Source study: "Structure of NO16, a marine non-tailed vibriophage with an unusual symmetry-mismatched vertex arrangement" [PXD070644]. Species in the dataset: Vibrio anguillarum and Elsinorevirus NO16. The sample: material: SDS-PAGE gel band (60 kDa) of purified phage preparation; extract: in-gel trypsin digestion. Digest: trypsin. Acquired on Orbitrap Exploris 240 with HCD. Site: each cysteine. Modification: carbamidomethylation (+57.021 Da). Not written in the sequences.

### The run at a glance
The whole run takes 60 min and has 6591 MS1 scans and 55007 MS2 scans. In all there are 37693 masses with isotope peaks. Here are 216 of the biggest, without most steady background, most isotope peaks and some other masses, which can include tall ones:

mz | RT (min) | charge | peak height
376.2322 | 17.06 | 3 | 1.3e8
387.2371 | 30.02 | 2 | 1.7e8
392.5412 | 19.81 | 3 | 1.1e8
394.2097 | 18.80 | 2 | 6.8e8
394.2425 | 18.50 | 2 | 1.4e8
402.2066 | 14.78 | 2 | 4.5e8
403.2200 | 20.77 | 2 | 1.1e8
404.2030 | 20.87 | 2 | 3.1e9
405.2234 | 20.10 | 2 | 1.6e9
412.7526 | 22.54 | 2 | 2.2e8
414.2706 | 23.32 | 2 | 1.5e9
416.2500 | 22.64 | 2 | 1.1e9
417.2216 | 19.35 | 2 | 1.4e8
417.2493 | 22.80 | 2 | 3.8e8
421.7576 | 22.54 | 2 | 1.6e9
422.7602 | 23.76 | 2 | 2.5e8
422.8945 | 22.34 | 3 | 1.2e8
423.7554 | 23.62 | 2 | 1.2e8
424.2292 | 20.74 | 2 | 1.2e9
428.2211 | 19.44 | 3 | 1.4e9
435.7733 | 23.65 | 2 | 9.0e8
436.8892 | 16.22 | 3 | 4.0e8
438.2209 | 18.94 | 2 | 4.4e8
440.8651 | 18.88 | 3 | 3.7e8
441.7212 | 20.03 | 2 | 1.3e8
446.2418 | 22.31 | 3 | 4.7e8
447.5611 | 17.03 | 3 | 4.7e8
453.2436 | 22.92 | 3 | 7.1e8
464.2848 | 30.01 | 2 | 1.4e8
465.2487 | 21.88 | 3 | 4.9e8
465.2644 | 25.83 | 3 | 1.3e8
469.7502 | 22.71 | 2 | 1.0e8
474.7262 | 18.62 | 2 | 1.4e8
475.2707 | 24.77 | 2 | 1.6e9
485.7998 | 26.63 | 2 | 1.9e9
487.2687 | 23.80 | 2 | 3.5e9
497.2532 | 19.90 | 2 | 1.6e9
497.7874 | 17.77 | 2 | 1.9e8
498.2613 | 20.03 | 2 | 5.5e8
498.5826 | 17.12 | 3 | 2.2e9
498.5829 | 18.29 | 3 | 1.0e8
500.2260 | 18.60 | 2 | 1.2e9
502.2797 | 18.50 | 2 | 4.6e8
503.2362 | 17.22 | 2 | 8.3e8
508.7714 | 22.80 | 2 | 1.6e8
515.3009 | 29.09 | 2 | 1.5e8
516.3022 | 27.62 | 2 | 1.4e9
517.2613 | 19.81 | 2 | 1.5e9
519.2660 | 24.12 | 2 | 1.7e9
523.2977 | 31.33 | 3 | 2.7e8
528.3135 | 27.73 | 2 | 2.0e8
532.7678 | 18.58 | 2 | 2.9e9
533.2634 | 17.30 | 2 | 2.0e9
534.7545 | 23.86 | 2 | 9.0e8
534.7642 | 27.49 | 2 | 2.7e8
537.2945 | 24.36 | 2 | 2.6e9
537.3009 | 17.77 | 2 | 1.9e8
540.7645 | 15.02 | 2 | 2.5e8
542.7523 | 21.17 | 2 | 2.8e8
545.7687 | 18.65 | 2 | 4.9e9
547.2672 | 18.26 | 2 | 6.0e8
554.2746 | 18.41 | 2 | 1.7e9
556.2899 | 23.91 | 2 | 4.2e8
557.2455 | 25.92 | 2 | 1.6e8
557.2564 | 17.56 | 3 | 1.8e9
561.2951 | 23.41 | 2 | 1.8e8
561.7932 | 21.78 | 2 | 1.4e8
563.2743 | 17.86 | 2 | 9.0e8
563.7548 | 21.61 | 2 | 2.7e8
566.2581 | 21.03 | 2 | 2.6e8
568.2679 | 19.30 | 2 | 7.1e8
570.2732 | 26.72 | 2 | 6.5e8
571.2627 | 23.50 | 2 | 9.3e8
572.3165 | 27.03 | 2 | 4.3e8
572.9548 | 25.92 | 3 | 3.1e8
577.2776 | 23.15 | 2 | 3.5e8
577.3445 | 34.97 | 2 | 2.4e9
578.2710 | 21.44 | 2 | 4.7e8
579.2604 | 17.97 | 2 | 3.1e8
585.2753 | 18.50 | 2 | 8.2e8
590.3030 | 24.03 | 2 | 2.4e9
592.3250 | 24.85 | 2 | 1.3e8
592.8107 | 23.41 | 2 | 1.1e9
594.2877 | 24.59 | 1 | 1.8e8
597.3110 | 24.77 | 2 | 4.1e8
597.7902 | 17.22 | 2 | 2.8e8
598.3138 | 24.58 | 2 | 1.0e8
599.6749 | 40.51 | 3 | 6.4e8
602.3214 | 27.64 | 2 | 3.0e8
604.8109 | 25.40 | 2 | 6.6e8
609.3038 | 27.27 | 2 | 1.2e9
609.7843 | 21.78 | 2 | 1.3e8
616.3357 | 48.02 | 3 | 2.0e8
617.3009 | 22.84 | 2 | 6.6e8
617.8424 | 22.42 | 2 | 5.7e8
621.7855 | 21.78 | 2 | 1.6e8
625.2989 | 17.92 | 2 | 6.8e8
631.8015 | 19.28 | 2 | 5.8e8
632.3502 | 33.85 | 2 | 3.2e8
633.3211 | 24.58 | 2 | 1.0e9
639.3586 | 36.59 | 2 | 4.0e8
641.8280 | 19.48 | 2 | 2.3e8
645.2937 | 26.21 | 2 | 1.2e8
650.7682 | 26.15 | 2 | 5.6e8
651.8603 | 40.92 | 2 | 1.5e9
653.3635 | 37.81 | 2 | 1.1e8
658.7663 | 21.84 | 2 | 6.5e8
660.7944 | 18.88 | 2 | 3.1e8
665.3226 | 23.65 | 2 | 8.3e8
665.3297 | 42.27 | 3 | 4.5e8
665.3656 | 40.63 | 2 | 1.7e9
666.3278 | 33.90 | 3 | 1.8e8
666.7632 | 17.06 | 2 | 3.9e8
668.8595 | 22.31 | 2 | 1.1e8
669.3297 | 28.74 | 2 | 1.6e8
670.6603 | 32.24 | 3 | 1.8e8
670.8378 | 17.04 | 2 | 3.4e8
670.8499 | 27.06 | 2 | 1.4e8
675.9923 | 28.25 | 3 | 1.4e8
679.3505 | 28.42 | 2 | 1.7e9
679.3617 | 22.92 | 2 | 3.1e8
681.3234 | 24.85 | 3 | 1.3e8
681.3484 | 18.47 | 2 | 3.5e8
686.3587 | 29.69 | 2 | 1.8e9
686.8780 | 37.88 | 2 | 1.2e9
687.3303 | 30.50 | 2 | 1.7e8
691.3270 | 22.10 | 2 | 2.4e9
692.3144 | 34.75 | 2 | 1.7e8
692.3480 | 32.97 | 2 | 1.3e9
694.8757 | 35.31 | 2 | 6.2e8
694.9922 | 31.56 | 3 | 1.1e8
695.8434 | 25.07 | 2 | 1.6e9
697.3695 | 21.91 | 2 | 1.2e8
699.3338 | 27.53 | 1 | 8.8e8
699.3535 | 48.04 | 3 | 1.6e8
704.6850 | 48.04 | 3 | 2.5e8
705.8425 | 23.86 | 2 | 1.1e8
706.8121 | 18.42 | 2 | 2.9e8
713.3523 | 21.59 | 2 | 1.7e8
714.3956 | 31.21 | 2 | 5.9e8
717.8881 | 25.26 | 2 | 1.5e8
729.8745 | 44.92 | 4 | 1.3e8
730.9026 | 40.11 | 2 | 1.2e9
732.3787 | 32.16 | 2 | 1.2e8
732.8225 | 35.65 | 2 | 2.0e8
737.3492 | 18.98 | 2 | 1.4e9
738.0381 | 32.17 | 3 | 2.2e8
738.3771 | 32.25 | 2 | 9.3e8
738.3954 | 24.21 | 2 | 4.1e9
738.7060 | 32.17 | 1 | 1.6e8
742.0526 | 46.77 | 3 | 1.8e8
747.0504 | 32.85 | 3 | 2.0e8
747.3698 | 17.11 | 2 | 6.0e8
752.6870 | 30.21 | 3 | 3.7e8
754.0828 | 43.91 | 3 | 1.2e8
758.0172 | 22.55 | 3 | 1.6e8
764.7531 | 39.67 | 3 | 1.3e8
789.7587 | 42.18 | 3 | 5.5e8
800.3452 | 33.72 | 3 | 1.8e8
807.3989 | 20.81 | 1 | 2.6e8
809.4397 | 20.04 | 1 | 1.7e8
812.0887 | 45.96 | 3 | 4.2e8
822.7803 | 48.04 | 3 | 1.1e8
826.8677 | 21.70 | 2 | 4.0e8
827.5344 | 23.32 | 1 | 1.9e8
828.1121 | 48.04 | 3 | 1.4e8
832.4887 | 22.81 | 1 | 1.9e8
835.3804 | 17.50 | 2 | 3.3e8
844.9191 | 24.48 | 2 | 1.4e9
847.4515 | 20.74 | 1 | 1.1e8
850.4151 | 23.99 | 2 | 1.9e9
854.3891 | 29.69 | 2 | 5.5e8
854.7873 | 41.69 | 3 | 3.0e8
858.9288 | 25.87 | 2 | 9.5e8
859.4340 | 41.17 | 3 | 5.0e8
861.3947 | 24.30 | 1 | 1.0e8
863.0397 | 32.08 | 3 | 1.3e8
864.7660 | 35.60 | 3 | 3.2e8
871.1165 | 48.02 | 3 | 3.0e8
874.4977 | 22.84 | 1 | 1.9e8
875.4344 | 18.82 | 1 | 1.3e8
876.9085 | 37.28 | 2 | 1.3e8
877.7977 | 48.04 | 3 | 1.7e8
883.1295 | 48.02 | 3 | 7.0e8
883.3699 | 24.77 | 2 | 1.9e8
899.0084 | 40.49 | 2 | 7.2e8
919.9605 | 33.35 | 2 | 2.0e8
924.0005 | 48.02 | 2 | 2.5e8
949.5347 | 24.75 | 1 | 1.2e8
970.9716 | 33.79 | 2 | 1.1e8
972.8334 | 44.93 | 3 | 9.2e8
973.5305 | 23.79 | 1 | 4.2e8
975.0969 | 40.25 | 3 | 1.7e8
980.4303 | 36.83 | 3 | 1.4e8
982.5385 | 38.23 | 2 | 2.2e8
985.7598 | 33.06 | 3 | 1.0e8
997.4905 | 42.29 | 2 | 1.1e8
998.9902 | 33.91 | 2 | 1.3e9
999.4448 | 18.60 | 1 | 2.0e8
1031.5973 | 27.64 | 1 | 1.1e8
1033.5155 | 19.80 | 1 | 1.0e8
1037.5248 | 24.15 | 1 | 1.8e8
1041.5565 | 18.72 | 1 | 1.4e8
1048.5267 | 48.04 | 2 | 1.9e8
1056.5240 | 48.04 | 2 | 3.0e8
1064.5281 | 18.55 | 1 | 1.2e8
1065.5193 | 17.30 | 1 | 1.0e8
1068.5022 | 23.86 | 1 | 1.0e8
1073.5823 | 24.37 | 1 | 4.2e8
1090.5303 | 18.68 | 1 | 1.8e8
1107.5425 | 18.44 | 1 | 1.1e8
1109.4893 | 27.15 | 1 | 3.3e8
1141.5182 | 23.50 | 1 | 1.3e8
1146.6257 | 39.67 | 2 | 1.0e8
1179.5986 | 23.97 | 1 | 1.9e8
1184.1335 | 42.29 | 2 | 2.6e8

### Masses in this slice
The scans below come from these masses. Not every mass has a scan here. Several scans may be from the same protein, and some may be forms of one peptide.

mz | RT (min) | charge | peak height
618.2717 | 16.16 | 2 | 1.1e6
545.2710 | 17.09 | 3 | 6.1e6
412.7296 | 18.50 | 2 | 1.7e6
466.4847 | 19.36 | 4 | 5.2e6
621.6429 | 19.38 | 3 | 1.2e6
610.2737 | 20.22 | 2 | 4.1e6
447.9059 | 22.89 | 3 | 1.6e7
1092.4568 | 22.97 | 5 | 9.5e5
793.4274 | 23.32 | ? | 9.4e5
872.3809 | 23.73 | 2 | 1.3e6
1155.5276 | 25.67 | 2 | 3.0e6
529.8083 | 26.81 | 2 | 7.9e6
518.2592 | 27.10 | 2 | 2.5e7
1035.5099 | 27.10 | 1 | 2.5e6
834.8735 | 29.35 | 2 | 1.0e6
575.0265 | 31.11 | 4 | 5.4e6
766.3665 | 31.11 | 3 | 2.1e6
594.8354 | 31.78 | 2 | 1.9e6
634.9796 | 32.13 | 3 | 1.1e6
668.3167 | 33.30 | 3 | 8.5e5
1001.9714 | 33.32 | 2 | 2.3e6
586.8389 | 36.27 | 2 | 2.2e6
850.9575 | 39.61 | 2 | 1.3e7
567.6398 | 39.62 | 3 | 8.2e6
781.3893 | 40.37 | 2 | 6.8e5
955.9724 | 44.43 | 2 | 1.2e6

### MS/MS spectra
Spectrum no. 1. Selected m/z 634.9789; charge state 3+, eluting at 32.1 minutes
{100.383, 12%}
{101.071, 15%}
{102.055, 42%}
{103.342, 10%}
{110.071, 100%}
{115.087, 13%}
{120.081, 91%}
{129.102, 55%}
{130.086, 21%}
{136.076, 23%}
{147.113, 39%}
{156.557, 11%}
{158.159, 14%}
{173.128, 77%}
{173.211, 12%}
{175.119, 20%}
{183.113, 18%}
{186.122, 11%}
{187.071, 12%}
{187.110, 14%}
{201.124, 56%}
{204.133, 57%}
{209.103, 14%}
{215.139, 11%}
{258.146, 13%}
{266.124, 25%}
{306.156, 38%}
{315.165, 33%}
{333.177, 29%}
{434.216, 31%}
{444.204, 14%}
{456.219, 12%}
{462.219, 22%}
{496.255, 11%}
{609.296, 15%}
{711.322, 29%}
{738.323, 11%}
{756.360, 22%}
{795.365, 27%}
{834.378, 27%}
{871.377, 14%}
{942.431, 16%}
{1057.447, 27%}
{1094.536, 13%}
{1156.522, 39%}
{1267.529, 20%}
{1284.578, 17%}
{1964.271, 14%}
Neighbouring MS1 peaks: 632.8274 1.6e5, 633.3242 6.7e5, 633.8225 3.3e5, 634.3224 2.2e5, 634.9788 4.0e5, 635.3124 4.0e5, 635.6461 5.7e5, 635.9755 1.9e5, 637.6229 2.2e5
What each peak is: 147.113 y1 | 204.133 y2 | 333.177 y3 | 462.219 y4 | 609.296 y5 | 756.360 y6 | 871.377 y7 | 942.431 y8 | 1057.447 y9 | 1156.522 y10 | 1284.578 y11 | 711.322 y12^2 | 795.365 y14^2 | 201.124 b2 | 129.102 y1-H2O | 130.086 y1-NH3 | 186.122 y2-H2O | 187.110 y2-NH3 | 315.165 y3-H2O | 444.204 y4-H2O | 738.323 y13-NH3^2 | 183.113 b2-H2O | 173.128 a2 | 187.071 int(DA) | 209.103 int(AH) | 266.124 int(HQ) | 306.156 int(PAH) | 434.216 int(PAHQ) | 101.071 immonium Q | 102.055 immonium E | 110.071 immonium H | 120.081 immonium F
Match: ISIPAHQVDADFFEEGK (prob. 99%)
Protein: Glutamine synthetase (EAY07_11775, A0AAW4AY73)

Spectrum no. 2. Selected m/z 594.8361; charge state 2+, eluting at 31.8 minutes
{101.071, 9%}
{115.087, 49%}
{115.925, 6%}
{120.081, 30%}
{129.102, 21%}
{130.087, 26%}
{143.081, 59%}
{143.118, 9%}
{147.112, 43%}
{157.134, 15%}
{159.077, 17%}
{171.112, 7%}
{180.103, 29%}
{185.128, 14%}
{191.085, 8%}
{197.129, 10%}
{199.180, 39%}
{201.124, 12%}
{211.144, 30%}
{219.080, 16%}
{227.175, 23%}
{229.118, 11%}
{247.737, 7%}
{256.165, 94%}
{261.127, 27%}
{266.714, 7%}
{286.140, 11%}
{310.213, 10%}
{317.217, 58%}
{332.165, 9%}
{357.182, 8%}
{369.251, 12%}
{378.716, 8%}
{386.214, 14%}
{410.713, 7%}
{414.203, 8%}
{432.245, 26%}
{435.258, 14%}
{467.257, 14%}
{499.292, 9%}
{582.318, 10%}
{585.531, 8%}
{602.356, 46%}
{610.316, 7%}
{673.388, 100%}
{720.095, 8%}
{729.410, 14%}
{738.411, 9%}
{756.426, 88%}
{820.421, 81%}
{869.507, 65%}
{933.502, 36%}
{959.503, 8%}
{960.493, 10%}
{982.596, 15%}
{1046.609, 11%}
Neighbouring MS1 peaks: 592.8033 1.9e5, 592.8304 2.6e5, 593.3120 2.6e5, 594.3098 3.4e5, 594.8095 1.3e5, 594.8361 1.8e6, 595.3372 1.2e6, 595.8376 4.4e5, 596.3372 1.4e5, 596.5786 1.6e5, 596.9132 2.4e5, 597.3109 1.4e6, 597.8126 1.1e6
What each peak is: 147.112 y1 | 317.217 y3 | 432.245 y4 | 602.356 y6 | 673.388 y7 | 820.421 y8 | 410.713 y8^2 | 933.502 y9 | 467.257 y9^2 | 143.081 b2 | 256.165 b3 | 369.251 b4 | 129.102 y1-H2O | 130.087 y1-NH3 | 756.426 y8-CH4SO | 378.716 y8-CH4SO^2 | 869.507 y9-CH4SO | 435.258 y9-CH4SO^2 | 982.596 y10-CH4SO | 115.087 a2 | 143.118 int(GL-CO) | 157.134 int(AL-CO) | 171.112 int(GL) | 185.128 int(AL) | 191.085 int(M(ox)A-CO) | 199.180 int(LL-CO) | 201.124 int(LD-CO) | 219.080 int(M(ox)A) | 227.175 int(LL) | 229.118 int(LD) | 261.127 int(LM(ox)) | 286.140 int(GLD) | 332.165 int(LM(ox)A)
Match: AALLM(ox)AGLDGIK (prob. 99%)
Protein: Glutamine synthetase (EAY07_11775, A0AAW4AY73)

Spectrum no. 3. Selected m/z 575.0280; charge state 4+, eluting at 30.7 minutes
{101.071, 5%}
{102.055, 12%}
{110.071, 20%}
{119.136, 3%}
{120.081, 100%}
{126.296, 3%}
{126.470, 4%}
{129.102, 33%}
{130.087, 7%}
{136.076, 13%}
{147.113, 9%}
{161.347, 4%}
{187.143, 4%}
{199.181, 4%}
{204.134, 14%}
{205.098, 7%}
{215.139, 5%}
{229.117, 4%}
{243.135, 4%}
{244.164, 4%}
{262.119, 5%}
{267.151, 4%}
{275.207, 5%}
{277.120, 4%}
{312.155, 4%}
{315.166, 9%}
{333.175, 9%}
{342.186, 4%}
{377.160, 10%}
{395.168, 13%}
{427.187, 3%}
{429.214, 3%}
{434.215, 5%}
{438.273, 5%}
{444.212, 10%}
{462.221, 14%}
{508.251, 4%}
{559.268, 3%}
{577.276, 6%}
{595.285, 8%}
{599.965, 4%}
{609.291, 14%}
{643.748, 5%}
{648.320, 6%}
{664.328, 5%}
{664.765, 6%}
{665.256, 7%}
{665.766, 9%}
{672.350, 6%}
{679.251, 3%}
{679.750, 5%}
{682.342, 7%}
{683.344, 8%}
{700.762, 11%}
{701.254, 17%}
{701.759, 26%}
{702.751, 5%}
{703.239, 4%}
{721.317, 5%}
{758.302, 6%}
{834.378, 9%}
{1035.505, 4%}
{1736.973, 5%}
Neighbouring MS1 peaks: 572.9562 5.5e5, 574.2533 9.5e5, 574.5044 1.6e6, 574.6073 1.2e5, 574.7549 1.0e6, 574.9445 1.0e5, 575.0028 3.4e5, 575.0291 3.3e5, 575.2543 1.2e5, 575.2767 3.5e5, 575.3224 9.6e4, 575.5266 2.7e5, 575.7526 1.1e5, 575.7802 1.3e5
Relative to scan 1, the neutral mass is about 394.17 Da heavier. The peaks in common include scan 1's y1, y2, y3, y4 and y5. Moved by the same mass: that scan's b2 to 595.285 (b5 here).
What each peak is: 147.113 y1 | 204.134 y2 | 333.175 y3 | 462.221 y4 | 609.291 y5 | 395.168 b3 | 508.251 b4 | 595.285 b5 | 129.102 y1-H2O | 130.087 y1-NH3 | 315.166 y3-H2O | 444.212 y4-H2O | 427.187 y7-H2O^2 | 377.160 b3-H2O | 577.276 b5-H2O | 102.055 a1 | 277.120 int(FE) | 434.215 int(PAHQ) | 101.071 immonium Q | 110.071 immonium H | 120.081 immonium F
Match: EQHISIPAHQVDADFFEEGK (prob. 90%)
Protein: Glutamine synthetase (EAY07_11775, A0AAW4AY73)

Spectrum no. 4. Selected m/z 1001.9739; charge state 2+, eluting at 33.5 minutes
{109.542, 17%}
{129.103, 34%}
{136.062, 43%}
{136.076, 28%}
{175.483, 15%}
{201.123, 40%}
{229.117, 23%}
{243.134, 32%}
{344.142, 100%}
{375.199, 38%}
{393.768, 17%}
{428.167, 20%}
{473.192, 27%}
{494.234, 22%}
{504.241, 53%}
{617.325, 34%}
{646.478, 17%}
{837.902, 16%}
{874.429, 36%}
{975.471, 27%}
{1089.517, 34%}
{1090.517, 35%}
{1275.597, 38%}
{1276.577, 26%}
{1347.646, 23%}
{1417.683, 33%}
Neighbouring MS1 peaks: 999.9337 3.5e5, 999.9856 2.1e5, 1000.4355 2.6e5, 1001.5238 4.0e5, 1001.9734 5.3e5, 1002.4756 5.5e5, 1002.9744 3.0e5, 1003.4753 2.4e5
What each peak is: 375.199 y4 | 504.241 y5 | 617.325 y6 | 874.429 y9 | 975.471 y10 | 1089.517 y11 | 1275.597 y12 | 1417.683 y14 | 229.117 b2 | 344.142 b3 | 129.103 y1-H2O | 201.123 a2 | 243.134 int(IE) | 1090.517 y11 M+1
Match: IDDIEAAWNTGAEIEGGNK (prob. 99%)
Protein: Glutamine synthetase (EAY07_11775, A0AAW4AY73)

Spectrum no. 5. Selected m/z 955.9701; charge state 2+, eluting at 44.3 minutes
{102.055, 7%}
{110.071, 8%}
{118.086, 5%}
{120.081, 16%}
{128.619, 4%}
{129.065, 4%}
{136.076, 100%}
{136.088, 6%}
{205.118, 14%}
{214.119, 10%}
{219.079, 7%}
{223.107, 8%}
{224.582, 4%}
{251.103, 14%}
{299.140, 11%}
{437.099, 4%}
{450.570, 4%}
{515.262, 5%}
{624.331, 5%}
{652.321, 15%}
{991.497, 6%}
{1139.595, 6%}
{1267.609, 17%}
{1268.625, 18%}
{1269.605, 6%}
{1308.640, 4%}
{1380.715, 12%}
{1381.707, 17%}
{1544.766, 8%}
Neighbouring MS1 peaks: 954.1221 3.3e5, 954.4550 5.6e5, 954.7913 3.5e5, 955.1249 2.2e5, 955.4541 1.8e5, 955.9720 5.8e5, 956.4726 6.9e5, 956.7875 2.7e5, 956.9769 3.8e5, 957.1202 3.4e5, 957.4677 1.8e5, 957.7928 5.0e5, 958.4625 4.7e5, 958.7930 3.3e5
What each peak is: 118.086 y1 | 205.118 y2 | 214.119 b2 | 515.262 b5 | 652.321 b6 | 991.497 b9 | 1267.609 b11 | 223.107 int(YS-CO) | 251.103 int(YS) | 102.055 immonium E | 110.071 immonium H | 120.081 immonium F | 136.076 immonium Y
Match: VNMAVHPLEFELYYSV (prob. 99%)
Protein: Glutamine synthetase (EAY07_11775, A0AAW4AY73)

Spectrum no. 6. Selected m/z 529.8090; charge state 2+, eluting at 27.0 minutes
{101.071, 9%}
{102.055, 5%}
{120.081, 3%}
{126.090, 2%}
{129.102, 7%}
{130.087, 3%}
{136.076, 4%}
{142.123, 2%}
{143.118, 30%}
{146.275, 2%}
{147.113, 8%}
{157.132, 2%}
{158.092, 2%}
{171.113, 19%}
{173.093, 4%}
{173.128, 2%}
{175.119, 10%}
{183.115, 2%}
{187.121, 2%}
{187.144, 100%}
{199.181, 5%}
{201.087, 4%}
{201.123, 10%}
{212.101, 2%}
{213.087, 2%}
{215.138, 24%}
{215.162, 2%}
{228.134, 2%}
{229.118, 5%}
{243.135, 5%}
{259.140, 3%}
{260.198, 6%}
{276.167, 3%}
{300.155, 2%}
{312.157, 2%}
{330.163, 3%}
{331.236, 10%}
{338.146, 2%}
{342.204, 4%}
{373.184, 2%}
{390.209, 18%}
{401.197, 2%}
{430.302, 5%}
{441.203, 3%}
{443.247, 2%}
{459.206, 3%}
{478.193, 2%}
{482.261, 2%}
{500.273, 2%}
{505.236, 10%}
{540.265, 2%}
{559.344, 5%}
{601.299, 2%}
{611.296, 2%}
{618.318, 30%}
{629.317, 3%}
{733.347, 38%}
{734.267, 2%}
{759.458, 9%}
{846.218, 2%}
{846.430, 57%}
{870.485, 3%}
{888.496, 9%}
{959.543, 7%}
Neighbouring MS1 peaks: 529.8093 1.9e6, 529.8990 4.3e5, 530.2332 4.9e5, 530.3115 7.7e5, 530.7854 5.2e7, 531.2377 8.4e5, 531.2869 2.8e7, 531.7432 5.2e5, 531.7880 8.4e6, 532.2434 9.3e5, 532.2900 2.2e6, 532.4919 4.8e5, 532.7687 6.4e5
What each peak is: 147.113 y1 | 260.198 y2 | 331.236 y3 | 430.302 y4 | 559.344 y5 | 759.458 y7 | 888.496 y8 | 959.543 y9 | 171.113 b2 | 300.155 b3 | 500.273 b5 | 629.317 b6 | 129.102 y1-H2O | 130.087 y1-NH3 | 870.485 y8-H2O | 482.261 b5-H2O | 611.296 b6-H2O | 143.118 a2 | 312.157 int(ESL-H2O) | 330.163 int(ESL) | 342.204 int(LEV) | 459.206 int(ESLE) | 102.055 immonium E
Match: VAESLEVALK (prob. 99%)
Protein: Glutamine synthetase (EAY07_11775, A0AAW4AY73)
Probably co-isolated: TLLDIDNTR/2 at m/z 530.78, with 175.119 y1 | 215.138 b2 | 276.167 y2 | 390.209 y3 | 443.247 b4 | 505.236 y4 | 618.318 y5 | 733.347 y6 | 846.430 y7

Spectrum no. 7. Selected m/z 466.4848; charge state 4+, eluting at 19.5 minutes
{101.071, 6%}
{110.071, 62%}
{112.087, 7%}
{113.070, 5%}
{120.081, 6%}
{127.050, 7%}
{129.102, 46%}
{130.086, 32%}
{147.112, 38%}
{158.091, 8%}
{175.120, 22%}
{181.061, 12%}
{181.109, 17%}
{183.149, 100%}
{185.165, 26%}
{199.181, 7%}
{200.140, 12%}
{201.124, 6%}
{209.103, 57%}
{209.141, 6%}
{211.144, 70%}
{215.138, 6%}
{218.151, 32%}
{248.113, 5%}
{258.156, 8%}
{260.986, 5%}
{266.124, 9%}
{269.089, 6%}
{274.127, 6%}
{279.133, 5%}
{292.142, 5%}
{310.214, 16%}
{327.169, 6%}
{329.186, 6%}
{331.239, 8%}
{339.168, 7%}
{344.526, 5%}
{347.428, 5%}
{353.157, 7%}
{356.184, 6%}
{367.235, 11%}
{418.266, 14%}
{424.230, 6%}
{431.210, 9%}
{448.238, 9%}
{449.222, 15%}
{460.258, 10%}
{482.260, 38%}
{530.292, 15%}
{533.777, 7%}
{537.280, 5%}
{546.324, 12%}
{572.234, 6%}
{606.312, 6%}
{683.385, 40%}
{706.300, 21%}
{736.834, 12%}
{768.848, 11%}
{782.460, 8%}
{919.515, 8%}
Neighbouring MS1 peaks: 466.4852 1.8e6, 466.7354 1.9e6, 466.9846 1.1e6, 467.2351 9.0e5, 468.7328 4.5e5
What each peak is: 147.112 y1 | 218.151 y2 | 331.239 y3 | 418.266 y4 | 546.324 y5 | 683.385 y6 | 782.460 y7 | 919.515 y8 | 460.258 y8^2 | 533.777 y9^2 | 356.184 y9^3 | 211.144 b2 | 310.214 b3 | 367.235 b4 | 482.260 b5 | 129.102 y1-H2O | 130.086 y1-NH3 | 200.140 y2-H2O | 201.124 y2-NH3 | 768.848 y15-NH3^2 | 183.149 a2 | 266.124 int(HQ) | 353.157 int(HQS) | 101.071 immonium Q | 110.071 immonium H
Match: PLVGDNGSGM(ox)HVHQSLAK (prob. 99%)
Protein: Glutamine synthetase (EAY07_11775, A0AAW4AY73)

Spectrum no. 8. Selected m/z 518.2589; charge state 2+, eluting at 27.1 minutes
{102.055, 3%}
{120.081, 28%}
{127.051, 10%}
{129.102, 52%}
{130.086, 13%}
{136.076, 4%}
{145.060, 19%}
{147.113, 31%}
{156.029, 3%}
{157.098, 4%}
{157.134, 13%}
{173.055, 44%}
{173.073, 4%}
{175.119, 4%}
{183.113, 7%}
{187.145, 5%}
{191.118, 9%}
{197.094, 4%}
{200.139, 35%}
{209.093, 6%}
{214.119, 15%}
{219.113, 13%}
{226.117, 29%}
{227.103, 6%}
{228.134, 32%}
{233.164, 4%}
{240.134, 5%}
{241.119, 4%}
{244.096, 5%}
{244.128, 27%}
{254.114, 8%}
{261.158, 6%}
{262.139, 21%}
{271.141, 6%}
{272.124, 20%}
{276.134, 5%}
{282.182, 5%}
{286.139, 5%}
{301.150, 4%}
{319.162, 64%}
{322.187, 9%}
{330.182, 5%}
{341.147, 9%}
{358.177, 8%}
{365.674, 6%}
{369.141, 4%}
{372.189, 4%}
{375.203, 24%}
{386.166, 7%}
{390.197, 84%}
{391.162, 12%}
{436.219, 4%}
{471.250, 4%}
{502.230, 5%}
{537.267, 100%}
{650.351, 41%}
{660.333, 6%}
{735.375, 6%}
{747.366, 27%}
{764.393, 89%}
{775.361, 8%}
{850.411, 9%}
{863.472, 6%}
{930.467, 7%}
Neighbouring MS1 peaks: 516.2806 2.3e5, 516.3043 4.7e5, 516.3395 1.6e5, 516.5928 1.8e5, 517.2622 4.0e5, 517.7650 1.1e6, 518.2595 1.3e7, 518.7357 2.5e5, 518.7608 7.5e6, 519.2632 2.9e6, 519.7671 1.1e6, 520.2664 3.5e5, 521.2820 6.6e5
What each peak is: 147.113 y1 | 262.139 y2 | 319.162 y3 | 390.197 y4 | 537.267 y5 | 650.351 y6 | 764.393 y7 | 173.055 b2 | 272.124 b3 | 386.166 b4 | 129.102 y1-H2O | 130.086 y1-NH3 | 301.150 y3-H2O | 372.189 y4-H2O | 747.366 y7-NH3 | 254.114 b3-H2O | 369.141 b4-NH3 | 145.060 a2 | 244.128 a3 | 157.098 int(GV) | 191.118 int(FA-CO) | 200.139 int(NL-CO) | 214.119 int(VN) | 219.113 int(FA) | 228.134 int(NL) | 233.164 int(LF-CO) | 261.158 int(LF) | 271.141 int(GVN) | 276.134 int(FAG) | 375.203 int(NLF) | 391.162 int(FAGD) | 120.081 immonium F
Match: DGVNLFAGDK (prob. 99%)
Protein: Glutamine synthetase (EAY07_11775, A0AAW4AY73)

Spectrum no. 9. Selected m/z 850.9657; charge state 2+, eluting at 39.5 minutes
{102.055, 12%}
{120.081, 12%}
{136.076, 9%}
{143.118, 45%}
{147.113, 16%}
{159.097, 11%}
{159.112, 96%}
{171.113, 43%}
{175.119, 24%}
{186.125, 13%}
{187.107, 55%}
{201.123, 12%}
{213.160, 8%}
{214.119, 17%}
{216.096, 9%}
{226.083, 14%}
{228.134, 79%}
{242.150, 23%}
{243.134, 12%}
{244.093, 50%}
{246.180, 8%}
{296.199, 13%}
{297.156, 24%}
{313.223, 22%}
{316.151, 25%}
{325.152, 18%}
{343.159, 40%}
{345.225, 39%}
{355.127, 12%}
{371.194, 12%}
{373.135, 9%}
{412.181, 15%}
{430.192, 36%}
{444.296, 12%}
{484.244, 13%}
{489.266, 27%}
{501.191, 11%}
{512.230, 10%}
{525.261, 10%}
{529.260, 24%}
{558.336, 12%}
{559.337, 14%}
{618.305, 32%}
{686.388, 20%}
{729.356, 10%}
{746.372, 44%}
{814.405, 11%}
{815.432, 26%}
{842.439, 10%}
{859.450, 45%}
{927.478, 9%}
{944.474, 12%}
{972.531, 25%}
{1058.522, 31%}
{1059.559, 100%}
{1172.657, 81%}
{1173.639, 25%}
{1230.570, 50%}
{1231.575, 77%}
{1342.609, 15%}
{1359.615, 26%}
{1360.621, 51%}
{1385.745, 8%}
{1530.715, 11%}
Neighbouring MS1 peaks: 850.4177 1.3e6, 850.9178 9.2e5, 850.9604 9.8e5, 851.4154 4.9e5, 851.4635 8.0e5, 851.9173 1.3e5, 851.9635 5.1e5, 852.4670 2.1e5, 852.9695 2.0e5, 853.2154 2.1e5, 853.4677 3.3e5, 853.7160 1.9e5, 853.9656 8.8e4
What each peak is: 147.113 y1 | 246.180 y2 | 489.266 y4 | 618.305 y5 | 746.372 y6 | 859.450 y7 | 972.531 y8 | 1059.559 y9 | 1172.657 y10 | 1385.745 y12 | 187.107 b2 | 316.151 b3 | 430.192 b4 | 529.260 b5 | 412.181 b4-H2O | 512.230 b5-NH3 | 159.112 a2 | 842.439 precursor-NH3^2 | 325.152 int(VEN-H2O) | 343.159 int(VEN) | 355.127 int(ENE-H2O) | 371.194 int(IQE) | 373.135 int(ENE) | 501.191 int(QENE) | 102.055 immonium E
Match: SVENVLSLIQENEVK (prob. 90%)
Protein: Glutamine synthetase (EAY07_11775, A0AAW4AY73)

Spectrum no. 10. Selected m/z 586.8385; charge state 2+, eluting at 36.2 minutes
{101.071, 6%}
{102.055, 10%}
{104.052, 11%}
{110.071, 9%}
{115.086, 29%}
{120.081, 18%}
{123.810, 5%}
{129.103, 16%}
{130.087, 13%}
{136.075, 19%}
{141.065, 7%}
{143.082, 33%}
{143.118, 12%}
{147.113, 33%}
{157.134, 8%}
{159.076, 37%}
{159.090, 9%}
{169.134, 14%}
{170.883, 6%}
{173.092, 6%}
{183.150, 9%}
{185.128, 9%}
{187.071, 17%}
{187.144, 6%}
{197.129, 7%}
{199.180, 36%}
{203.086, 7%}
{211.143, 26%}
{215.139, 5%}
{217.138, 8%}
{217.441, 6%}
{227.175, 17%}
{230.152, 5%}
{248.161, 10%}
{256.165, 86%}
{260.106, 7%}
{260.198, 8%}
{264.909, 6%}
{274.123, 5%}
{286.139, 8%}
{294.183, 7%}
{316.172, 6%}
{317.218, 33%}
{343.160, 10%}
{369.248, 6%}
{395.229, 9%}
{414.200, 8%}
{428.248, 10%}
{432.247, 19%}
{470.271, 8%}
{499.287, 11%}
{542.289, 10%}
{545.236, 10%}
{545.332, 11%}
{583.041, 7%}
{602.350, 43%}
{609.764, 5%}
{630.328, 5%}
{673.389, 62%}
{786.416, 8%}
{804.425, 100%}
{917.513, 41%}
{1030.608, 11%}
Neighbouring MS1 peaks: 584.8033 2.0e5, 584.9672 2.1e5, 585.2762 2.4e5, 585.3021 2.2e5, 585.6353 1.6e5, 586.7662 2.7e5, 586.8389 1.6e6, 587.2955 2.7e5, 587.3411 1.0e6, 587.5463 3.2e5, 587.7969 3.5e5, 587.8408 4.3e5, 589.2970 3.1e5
Compared with scan 2, the neutral mass is about 16.00 Da lighter. Recurring here: scan 2's b2, b3, b4, y1, y3, y4, y6 and y7. Moved by the same mass: scan 2's y8 to 804.425, y9 to 917.513.
What each peak is: 147.113 y1 | 260.198 y2 | 317.218 y3 | 432.247 y4 | 545.332 y5 | 602.350 y6 | 673.389 y7 | 804.425 y8 | 917.513 y9 | 1030.608 y10 | 143.082 b2 | 256.165 b3 | 369.248 b4 | 129.103 y1-H2O | 130.087 y1-NH3 | 786.416 y8-H2O | 115.086 a2 | 157.134 int(AL-CO) | 185.128 int(AL) | 199.180 int(LL-CO) | 203.086 int(MA) | 227.175 int(LL) | 260.106 int(MAG) | 286.139 int(GLD) | 316.172 int(LMA) | 343.160 int(GLDG) | 104.052 immonium M
Match: AALLMAGLDGIK (prob. 99%)
Protein: Glutamine synthetase (EAY07_11775, A0AAW4AY73)

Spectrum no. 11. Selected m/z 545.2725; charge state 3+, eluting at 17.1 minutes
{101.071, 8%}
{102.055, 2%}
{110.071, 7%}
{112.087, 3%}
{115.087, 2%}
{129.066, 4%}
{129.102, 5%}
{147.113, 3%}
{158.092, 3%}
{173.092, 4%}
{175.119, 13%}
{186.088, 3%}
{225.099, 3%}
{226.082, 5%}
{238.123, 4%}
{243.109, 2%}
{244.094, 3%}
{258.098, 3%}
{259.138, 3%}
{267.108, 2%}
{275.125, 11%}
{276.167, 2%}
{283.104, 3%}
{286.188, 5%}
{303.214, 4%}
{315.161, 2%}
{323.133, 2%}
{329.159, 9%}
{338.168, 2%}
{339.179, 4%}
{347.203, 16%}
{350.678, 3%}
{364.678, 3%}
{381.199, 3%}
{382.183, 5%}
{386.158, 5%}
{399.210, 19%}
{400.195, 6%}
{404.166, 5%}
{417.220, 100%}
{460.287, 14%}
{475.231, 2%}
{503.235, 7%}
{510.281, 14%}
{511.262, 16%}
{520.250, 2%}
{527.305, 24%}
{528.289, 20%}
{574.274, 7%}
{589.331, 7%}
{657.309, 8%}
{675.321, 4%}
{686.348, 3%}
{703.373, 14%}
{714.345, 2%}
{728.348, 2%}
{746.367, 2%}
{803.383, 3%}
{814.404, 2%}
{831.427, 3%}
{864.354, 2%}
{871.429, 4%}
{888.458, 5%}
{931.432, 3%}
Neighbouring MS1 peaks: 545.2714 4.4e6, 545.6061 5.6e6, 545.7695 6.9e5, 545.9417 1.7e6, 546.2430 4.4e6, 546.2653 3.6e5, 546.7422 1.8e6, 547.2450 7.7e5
What each peak is: 175.119 y1 | 276.167 y2 | 347.203 y3 | 460.287 y4 | 589.331 y5 | 703.373 y6 | 831.427 y7 | 888.458 y8 | 275.125 b2 | 404.166 b3 | 503.235 b4 | 574.274 b5 | 675.321 b6 | 338.168 b6^2 | 746.367 b7 | 803.383 b8 | 931.432 b9 | 158.092 y1-NH3 | 259.138 y2-NH3 | 686.348 y6-NH3 | 814.404 y7-NH3 | 871.429 y8-NH3 | 386.158 b3-H2O | 657.309 b6-H2O | 329.159 b6-H2O^2 | 728.348 b7-H2O | 364.678 b7-H2O^2 | 101.071 immonium Q | 102.055 immonium E | 110.071 immonium H | 112.087 immonium R-NH3
Match: HHEVATAGQNEIATR (prob. 99%)
Protein: Glutamine synthetase (EAY07_11775, A0AAW4AY73)

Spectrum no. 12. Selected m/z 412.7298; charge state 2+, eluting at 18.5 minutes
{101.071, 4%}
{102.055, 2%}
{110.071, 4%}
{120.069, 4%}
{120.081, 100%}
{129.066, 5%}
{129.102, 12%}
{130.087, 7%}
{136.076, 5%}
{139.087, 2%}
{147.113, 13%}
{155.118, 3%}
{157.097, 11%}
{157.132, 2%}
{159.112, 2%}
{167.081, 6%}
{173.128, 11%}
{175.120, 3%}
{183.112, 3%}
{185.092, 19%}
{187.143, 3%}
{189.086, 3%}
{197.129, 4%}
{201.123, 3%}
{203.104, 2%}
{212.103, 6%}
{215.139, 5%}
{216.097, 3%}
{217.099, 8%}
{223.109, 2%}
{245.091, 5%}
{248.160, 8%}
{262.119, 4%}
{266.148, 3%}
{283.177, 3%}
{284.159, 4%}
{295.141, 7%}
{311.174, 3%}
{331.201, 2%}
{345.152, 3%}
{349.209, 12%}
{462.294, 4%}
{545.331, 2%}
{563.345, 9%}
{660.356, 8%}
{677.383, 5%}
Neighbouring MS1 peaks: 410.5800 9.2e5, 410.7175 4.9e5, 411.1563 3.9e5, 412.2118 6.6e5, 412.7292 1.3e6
What each peak is: 147.113 y1 | 248.160 y2 | 349.209 y3 | 462.294 y4 | 563.345 y5 | 677.383 y6 | 262.119 b2 | 129.102 y1-H2O | 130.087 y1-NH3 | 331.201 y3-H2O | 545.331 y5-H2O | 660.356 y6-NH3 | 245.091 b2-NH3 | 345.152 b3-H2O | 185.092 int(TT-H2O) | 187.143 int(TL-CO) | 197.129 int(TL-H2O) | 203.104 int(TT) | 215.139 int(TL) | 216.097 int(NT) | 120.081 immonium F
Match: FNTLTTK (prob. 99%)
Protein: Glutamine synthetase (EAY07_11775, A0AAW4AY73)

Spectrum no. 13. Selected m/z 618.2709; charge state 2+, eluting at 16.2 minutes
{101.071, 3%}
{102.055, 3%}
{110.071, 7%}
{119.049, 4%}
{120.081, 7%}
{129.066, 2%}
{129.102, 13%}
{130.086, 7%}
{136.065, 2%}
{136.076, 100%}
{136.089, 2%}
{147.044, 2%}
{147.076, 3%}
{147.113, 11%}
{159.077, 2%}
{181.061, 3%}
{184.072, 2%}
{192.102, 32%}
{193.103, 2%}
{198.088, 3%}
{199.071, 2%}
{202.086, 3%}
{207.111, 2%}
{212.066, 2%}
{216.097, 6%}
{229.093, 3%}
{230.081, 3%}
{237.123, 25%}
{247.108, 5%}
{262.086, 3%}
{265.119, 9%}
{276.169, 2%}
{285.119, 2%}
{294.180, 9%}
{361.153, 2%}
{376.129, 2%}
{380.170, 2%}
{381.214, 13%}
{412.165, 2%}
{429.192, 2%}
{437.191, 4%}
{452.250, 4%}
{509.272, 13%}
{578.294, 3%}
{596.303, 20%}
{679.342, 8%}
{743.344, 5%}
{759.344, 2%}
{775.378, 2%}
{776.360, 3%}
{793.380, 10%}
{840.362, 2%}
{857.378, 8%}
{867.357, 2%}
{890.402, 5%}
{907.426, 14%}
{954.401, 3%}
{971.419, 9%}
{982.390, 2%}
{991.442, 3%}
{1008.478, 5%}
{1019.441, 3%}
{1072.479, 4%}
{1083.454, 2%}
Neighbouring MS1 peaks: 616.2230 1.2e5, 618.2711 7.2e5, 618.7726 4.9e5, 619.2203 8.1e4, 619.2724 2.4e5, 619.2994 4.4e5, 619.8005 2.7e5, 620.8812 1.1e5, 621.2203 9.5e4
What each peak is: 147.113 y1 | 294.180 y2 | 381.214 y3 | 452.250 y4 | 509.272 y5 | 596.303 y6 | 743.344 y7 | 857.378 y8 | 429.192 y8^2 | 971.419 y9 | 1072.479 y10 | 265.119 b2 | 129.102 y1-H2O | 130.086 y1-NH3 | 276.169 y2-H2O | 578.294 y6-H2O | 679.342 y7-CH4SO | 793.380 y8-CH4SO | 840.362 y8-NH3 | 907.426 y9-CH4SO | 954.401 y9-NH3 | 1008.478 y10-CH4SO | 247.108 b2-H2O | 361.153 b3-H2O | 237.123 a2 | 101.071 int(GA-CO) | 129.066 int(GA) | 159.077 int(AS) | 198.088 int(TN-H2O) | 216.097 int(TN) | 229.093 int(NN) | 262.086 int(NM(ox)) | 376.129 int(NNM(ox)) | 120.081 immonium F | 136.076 immonium Y
Match: YTNNM(ox)SGASFK (prob. 99%)
Protein: Glutamine synthetase (EAY07_11775, A0AAW4AY73)

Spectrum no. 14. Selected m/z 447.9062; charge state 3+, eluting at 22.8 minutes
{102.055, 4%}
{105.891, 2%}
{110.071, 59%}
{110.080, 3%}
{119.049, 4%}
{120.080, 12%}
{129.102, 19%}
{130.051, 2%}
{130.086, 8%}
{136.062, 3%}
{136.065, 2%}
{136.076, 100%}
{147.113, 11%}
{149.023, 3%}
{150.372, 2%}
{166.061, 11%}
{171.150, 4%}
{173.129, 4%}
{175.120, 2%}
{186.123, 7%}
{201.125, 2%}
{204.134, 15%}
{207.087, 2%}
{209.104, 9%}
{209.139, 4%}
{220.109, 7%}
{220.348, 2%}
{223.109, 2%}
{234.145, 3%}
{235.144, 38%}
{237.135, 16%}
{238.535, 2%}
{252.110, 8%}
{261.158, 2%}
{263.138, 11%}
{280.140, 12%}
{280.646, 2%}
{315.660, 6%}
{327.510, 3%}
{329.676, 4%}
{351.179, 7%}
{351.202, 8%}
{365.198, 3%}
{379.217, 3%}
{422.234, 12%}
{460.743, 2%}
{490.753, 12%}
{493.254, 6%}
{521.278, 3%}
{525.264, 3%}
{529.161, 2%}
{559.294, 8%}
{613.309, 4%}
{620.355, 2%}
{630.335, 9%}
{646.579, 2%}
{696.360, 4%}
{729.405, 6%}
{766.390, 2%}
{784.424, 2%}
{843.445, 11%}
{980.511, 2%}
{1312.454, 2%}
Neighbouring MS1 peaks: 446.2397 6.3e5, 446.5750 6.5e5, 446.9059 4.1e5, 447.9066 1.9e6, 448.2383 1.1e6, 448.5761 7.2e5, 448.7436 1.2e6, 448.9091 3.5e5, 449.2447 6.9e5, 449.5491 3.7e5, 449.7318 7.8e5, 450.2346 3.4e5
What each peak is: 147.113 y1 | 204.134 y2 | 351.202 y3 | 422.234 y4 | 559.294 y5 | 630.335 y6 | 729.405 y7 | 843.445 y8 | 980.511 y9 | 490.753 y9^2 | 263.138 b2 | 613.309 b5 | 460.743 b8^2 | 129.102 y1-H2O | 130.086 y1-NH3 | 186.123 y2-H2O | 766.390 b7-NH3 | 235.144 a2 | 209.104 int(AH) | 209.139 int(VH-CO) | 237.135 int(VH) | 252.110 int(HN) | 280.140 int(AHA) | 351.179 int(VHN) | 110.071 immonium H | 120.080 immonium F | 136.076 immonium Y
Match: YVVHNVAHAFGK (prob. 99%)
Protein: Glutamine synthetase (EAY07_11775, A0AAW4AY73)

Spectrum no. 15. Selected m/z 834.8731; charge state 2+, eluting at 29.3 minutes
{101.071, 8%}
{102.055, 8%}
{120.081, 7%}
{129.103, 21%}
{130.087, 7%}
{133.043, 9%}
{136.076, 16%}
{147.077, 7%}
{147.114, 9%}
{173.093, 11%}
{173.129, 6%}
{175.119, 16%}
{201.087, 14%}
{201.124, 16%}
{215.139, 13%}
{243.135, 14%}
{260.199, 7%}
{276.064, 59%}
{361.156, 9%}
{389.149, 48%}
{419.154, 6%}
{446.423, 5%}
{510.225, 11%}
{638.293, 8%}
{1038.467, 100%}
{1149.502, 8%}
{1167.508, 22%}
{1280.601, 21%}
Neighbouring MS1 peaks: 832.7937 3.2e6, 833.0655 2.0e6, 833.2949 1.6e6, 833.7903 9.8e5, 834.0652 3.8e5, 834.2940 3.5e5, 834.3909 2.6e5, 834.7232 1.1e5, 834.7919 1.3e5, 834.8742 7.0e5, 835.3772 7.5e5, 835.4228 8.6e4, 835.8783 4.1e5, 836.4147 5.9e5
What each peak is: 175.119 y1 | 510.225 y4 | 638.293 y5 | 1038.467 y9 | 1167.508 y10 | 1280.601 y11 | 276.064 b2 | 389.149 b3 | 1149.502 y10-H2O | 133.043 a1 | 361.156 a3 | 173.093 int(AT) | 215.139 int(LE-CO) | 243.135 int(LE) | 101.071 immonium Q | 102.055 immonium E | 136.076 immonium Y
Match: CDILEPATMQGYDR (prob. 99%)
Protein: Glutamine synthetase (EAY07_11775, A0AAW4AY73)

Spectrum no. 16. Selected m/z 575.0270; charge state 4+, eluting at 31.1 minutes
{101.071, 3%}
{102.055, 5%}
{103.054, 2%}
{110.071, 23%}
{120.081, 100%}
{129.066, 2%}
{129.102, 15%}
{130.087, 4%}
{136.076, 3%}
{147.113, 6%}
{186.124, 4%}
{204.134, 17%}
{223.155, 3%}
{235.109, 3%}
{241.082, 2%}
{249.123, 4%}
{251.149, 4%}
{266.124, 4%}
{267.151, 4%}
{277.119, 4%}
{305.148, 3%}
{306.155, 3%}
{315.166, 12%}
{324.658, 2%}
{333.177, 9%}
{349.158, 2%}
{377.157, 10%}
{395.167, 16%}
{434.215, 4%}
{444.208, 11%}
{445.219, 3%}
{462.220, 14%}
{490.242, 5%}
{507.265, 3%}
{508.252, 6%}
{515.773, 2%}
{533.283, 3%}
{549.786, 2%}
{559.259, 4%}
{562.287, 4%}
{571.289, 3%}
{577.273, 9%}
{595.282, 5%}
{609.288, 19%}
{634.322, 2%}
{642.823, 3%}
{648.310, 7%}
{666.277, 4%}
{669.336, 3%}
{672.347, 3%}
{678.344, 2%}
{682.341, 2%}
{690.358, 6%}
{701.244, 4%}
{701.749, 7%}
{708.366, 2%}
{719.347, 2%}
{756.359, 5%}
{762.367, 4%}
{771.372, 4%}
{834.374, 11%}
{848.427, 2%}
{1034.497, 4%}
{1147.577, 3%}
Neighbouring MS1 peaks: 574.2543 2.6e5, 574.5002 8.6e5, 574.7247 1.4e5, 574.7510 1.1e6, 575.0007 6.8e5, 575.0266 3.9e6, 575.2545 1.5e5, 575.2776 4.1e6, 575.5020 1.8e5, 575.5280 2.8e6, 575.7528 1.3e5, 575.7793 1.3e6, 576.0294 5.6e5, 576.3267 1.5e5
Same precursor as scan 3 and at about the same time. The peaks in common include scan 3's b3, b4, b5, y1, y2, y3, y4 and y5.
What each peak is: 147.113 y1 | 204.134 y2 | 333.177 y3 | 462.220 y4 | 609.288 y5 | 305.148 y5^2 | 756.359 y6 | 395.167 b3 | 508.252 b4 | 595.282 b5 | 708.366 b6 | 507.265 b9^2 | 571.289 b10^2 | 678.344 b12^2 | 771.372 b14^2 | 129.102 y1-H2O | 130.087 y1-NH3 | 186.124 y2-H2O | 315.166 y3-H2O | 444.208 y4-H2O | 241.082 b2-NH3 | 377.157 b3-H2O | 490.242 b4-H2O | 577.273 b5-H2O | 690.358 b6-H2O | 562.287 b10-H2O^2 | 669.336 b12-H2O^2 | 762.367 b14-H2O^2 | 102.055 a1 | 223.155 int(HI-CO) | 249.123 int(FE-CO) | 251.149 int(HI) | 266.124 int(QH) | 277.119 int(FE) | 306.155 int(PAH) | 434.215 int(PAHQ) | 533.283 int(PAHQV) | 648.310 int(PAHQVD) | 101.071 immonium Q | 110.071 immonium H | 120.081 immonium F
Match: EQHISIPAHQVDADFFEEGK (prob. 99%)
Protein: Glutamine synthetase (EAY07_11775, A0AAW4AY73)

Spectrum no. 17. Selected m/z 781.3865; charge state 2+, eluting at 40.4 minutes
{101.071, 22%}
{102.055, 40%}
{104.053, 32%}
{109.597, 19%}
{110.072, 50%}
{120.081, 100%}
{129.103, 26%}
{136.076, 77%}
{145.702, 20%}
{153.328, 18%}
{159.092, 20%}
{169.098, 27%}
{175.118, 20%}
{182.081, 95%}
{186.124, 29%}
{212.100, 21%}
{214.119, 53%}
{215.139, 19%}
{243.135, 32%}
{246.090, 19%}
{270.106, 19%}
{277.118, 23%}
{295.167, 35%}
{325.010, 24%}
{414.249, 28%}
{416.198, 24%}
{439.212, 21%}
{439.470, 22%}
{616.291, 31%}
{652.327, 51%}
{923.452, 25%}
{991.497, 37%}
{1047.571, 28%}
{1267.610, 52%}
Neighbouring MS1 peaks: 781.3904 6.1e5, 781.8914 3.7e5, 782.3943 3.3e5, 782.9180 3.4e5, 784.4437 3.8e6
Relative to scan 5, the neutral mass is about 349.17 Da lighter. Shared peaks include that scan's b2, b6, b9 and b11.
What each peak is: 182.081 y1 | 295.167 y2 | 214.119 b2 | 416.198 b4 | 652.327 b6 | 991.497 b9 | 1267.610 b11 | 186.124 a2 | 215.139 int(LE-CO) | 243.135 int(LE) | 246.090 int(NM) | 277.118 int(EF) | 439.212 int(MAVH) | 102.055 immonium E | 104.053 immonium M | 110.072 immonium H | 120.081 immonium F | 136.076 immonium Y
Match: VNMAVHPLEFELY (prob. 99%)
Protein: Glutamine synthetase (EAY07_11775, A0AAW4AY73)

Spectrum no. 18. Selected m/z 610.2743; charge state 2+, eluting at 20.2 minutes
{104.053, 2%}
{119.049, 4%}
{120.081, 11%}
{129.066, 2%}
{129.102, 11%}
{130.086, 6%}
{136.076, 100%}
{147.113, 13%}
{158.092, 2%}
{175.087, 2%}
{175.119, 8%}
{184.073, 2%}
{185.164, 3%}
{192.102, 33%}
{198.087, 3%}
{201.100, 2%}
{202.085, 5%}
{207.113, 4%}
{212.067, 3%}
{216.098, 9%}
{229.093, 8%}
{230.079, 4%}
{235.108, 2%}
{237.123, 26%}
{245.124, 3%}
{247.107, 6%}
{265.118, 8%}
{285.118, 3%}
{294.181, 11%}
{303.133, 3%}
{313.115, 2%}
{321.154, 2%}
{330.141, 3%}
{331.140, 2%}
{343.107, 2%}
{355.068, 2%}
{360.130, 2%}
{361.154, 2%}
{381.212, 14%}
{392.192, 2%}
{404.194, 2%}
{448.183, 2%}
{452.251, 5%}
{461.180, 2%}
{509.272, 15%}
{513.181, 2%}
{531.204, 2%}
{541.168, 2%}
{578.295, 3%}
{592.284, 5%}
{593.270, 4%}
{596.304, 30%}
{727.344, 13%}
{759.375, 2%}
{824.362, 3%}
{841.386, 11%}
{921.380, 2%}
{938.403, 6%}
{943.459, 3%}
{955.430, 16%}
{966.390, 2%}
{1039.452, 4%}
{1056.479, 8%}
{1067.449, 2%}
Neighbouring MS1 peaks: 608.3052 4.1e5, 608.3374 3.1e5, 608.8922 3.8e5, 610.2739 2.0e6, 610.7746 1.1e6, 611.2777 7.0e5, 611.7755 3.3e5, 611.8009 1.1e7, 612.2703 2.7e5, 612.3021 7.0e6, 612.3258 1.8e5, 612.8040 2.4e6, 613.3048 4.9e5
Compared with scan 13, the neutral mass is about 15.99 Da lighter. Recurring here: scan 13's b2, y1, y2, y3, y4, y5 and y6. Moved by the same mass: that scan's y7 to 727.344, y8 to 841.386, y9 to 955.430, y10 to 1056.479.
What each peak is: 147.113 y1 | 294.181 y2 | 381.212 y3 | 452.251 y4 | 509.272 y5 | 596.304 y6 | 727.344 y7 | 841.386 y8 | 955.430 y9 | 1056.479 y10 | 265.118 b2 | 129.102 y1-H2O | 130.086 y1-NH3 | 578.295 y6-H2O | 824.362 y8-NH3 | 938.403 y9-NH3 | 1039.452 y10-NH3 | 247.107 b2-H2O | 361.154 b3-H2O | 237.123 a2 | 129.066 int(GA) | 198.087 int(TN-H2O) | 207.113 int(SF-CO) | 216.098 int(TN) | 229.093 int(NN) | 235.108 int(SF) | 330.141 int(TNN) | 461.180 int(TNNM) | 104.053 immonium M | 120.081 immonium F | 136.076 immonium Y
Match: YTNNMSGASFK (prob. 99%)
Protein: Glutamine synthetase (EAY07_11775, A0AAW4AY73)

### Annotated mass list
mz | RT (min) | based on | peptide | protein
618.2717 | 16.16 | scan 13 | YTNNM(ox)SGASFK | Glutamine synthetase (A0AAW4AY73)
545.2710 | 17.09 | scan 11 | HHEVATAGQNEIATR | Glutamine synthetase (A0AAW4AY73)
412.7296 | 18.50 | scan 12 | FNTLTTK | Glutamine synthetase (A0AAW4AY73)
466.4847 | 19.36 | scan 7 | PLVGDNGSGM(ox)HVHQSLAK | Glutamine synthetase (A0AAW4AY73)
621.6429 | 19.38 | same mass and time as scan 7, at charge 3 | PLVGDNGSGM(ox)HVHQSLAK | Glutamine synthetase (A0AAW4AY73)
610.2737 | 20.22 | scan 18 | YTNNMSGASFK | Glutamine synthetase (A0AAW4AY73)
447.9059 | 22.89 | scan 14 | YVVHNVAHAFGK | Glutamine synthetase (A0AAW4AY73)
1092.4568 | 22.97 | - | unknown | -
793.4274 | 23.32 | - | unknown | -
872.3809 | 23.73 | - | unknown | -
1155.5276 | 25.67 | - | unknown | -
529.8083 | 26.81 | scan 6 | VAESLEVALK | Glutamine synthetase (A0AAW4AY73)
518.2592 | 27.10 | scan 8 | DGVNLFAGDK | Glutamine synthetase (A0AAW4AY73)
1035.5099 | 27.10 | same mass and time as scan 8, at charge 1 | DGVNLFAGDK | Glutamine synthetase (A0AAW4AY73)
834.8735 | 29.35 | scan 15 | CDILEPATMQGYDR | Glutamine synthetase (A0AAW4AY73)
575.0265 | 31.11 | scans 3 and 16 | EQHISIPAHQVDADFFEEGK | Glutamine synthetase (A0AAW4AY73)
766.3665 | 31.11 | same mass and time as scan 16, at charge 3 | EQHISIPAHQVDADFFEEGK | Glutamine synthetase (A0AAW4AY73)
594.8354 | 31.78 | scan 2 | AALLM(ox)AGLDGIK | Glutamine synthetase (A0AAW4AY73)
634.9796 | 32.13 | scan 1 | ISIPAHQVDADFFEEGK | Glutamine synthetase (A0AAW4AY73)
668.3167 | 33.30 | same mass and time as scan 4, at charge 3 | IDDIEAAWNTGAEIEGGNK | Glutamine synthetase (A0AAW4AY73)
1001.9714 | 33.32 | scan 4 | IDDIEAAWNTGAEIEGGNK | Glutamine synthetase (A0AAW4AY73)
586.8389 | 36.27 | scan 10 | AALLMAGLDGIK | Glutamine synthetase (A0AAW4AY73)
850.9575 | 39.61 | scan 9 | SVENVLSLIQENEVK | Glutamine synthetase (A0AAW4AY73)
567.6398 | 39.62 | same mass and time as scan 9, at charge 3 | SVENVLSLIQENEVK | Glutamine synthetase (A0AAW4AY73)
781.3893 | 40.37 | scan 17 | VNMAVHPLEFELY | Glutamine synthetase (A0AAW4AY73)
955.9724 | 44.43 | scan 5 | VNMAVHPLEFELYYSV | Glutamine synthetase (A0AAW4AY73)

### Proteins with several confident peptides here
- Scans 1, 2, 3, 4, 5, 6, 7, 8, 9, 10, 11, 12, 13, 14, 15, 16, 17 and 18: 15 peptides of Glutamine synthetase (EAY07_11775, A0AAW4AY73). These scans cover residues 2-16, 29-48, 90-103, 141-170, 211-232, 241-252, 260-287, 373-384, 411-420 and 454-469 of its 469 residues.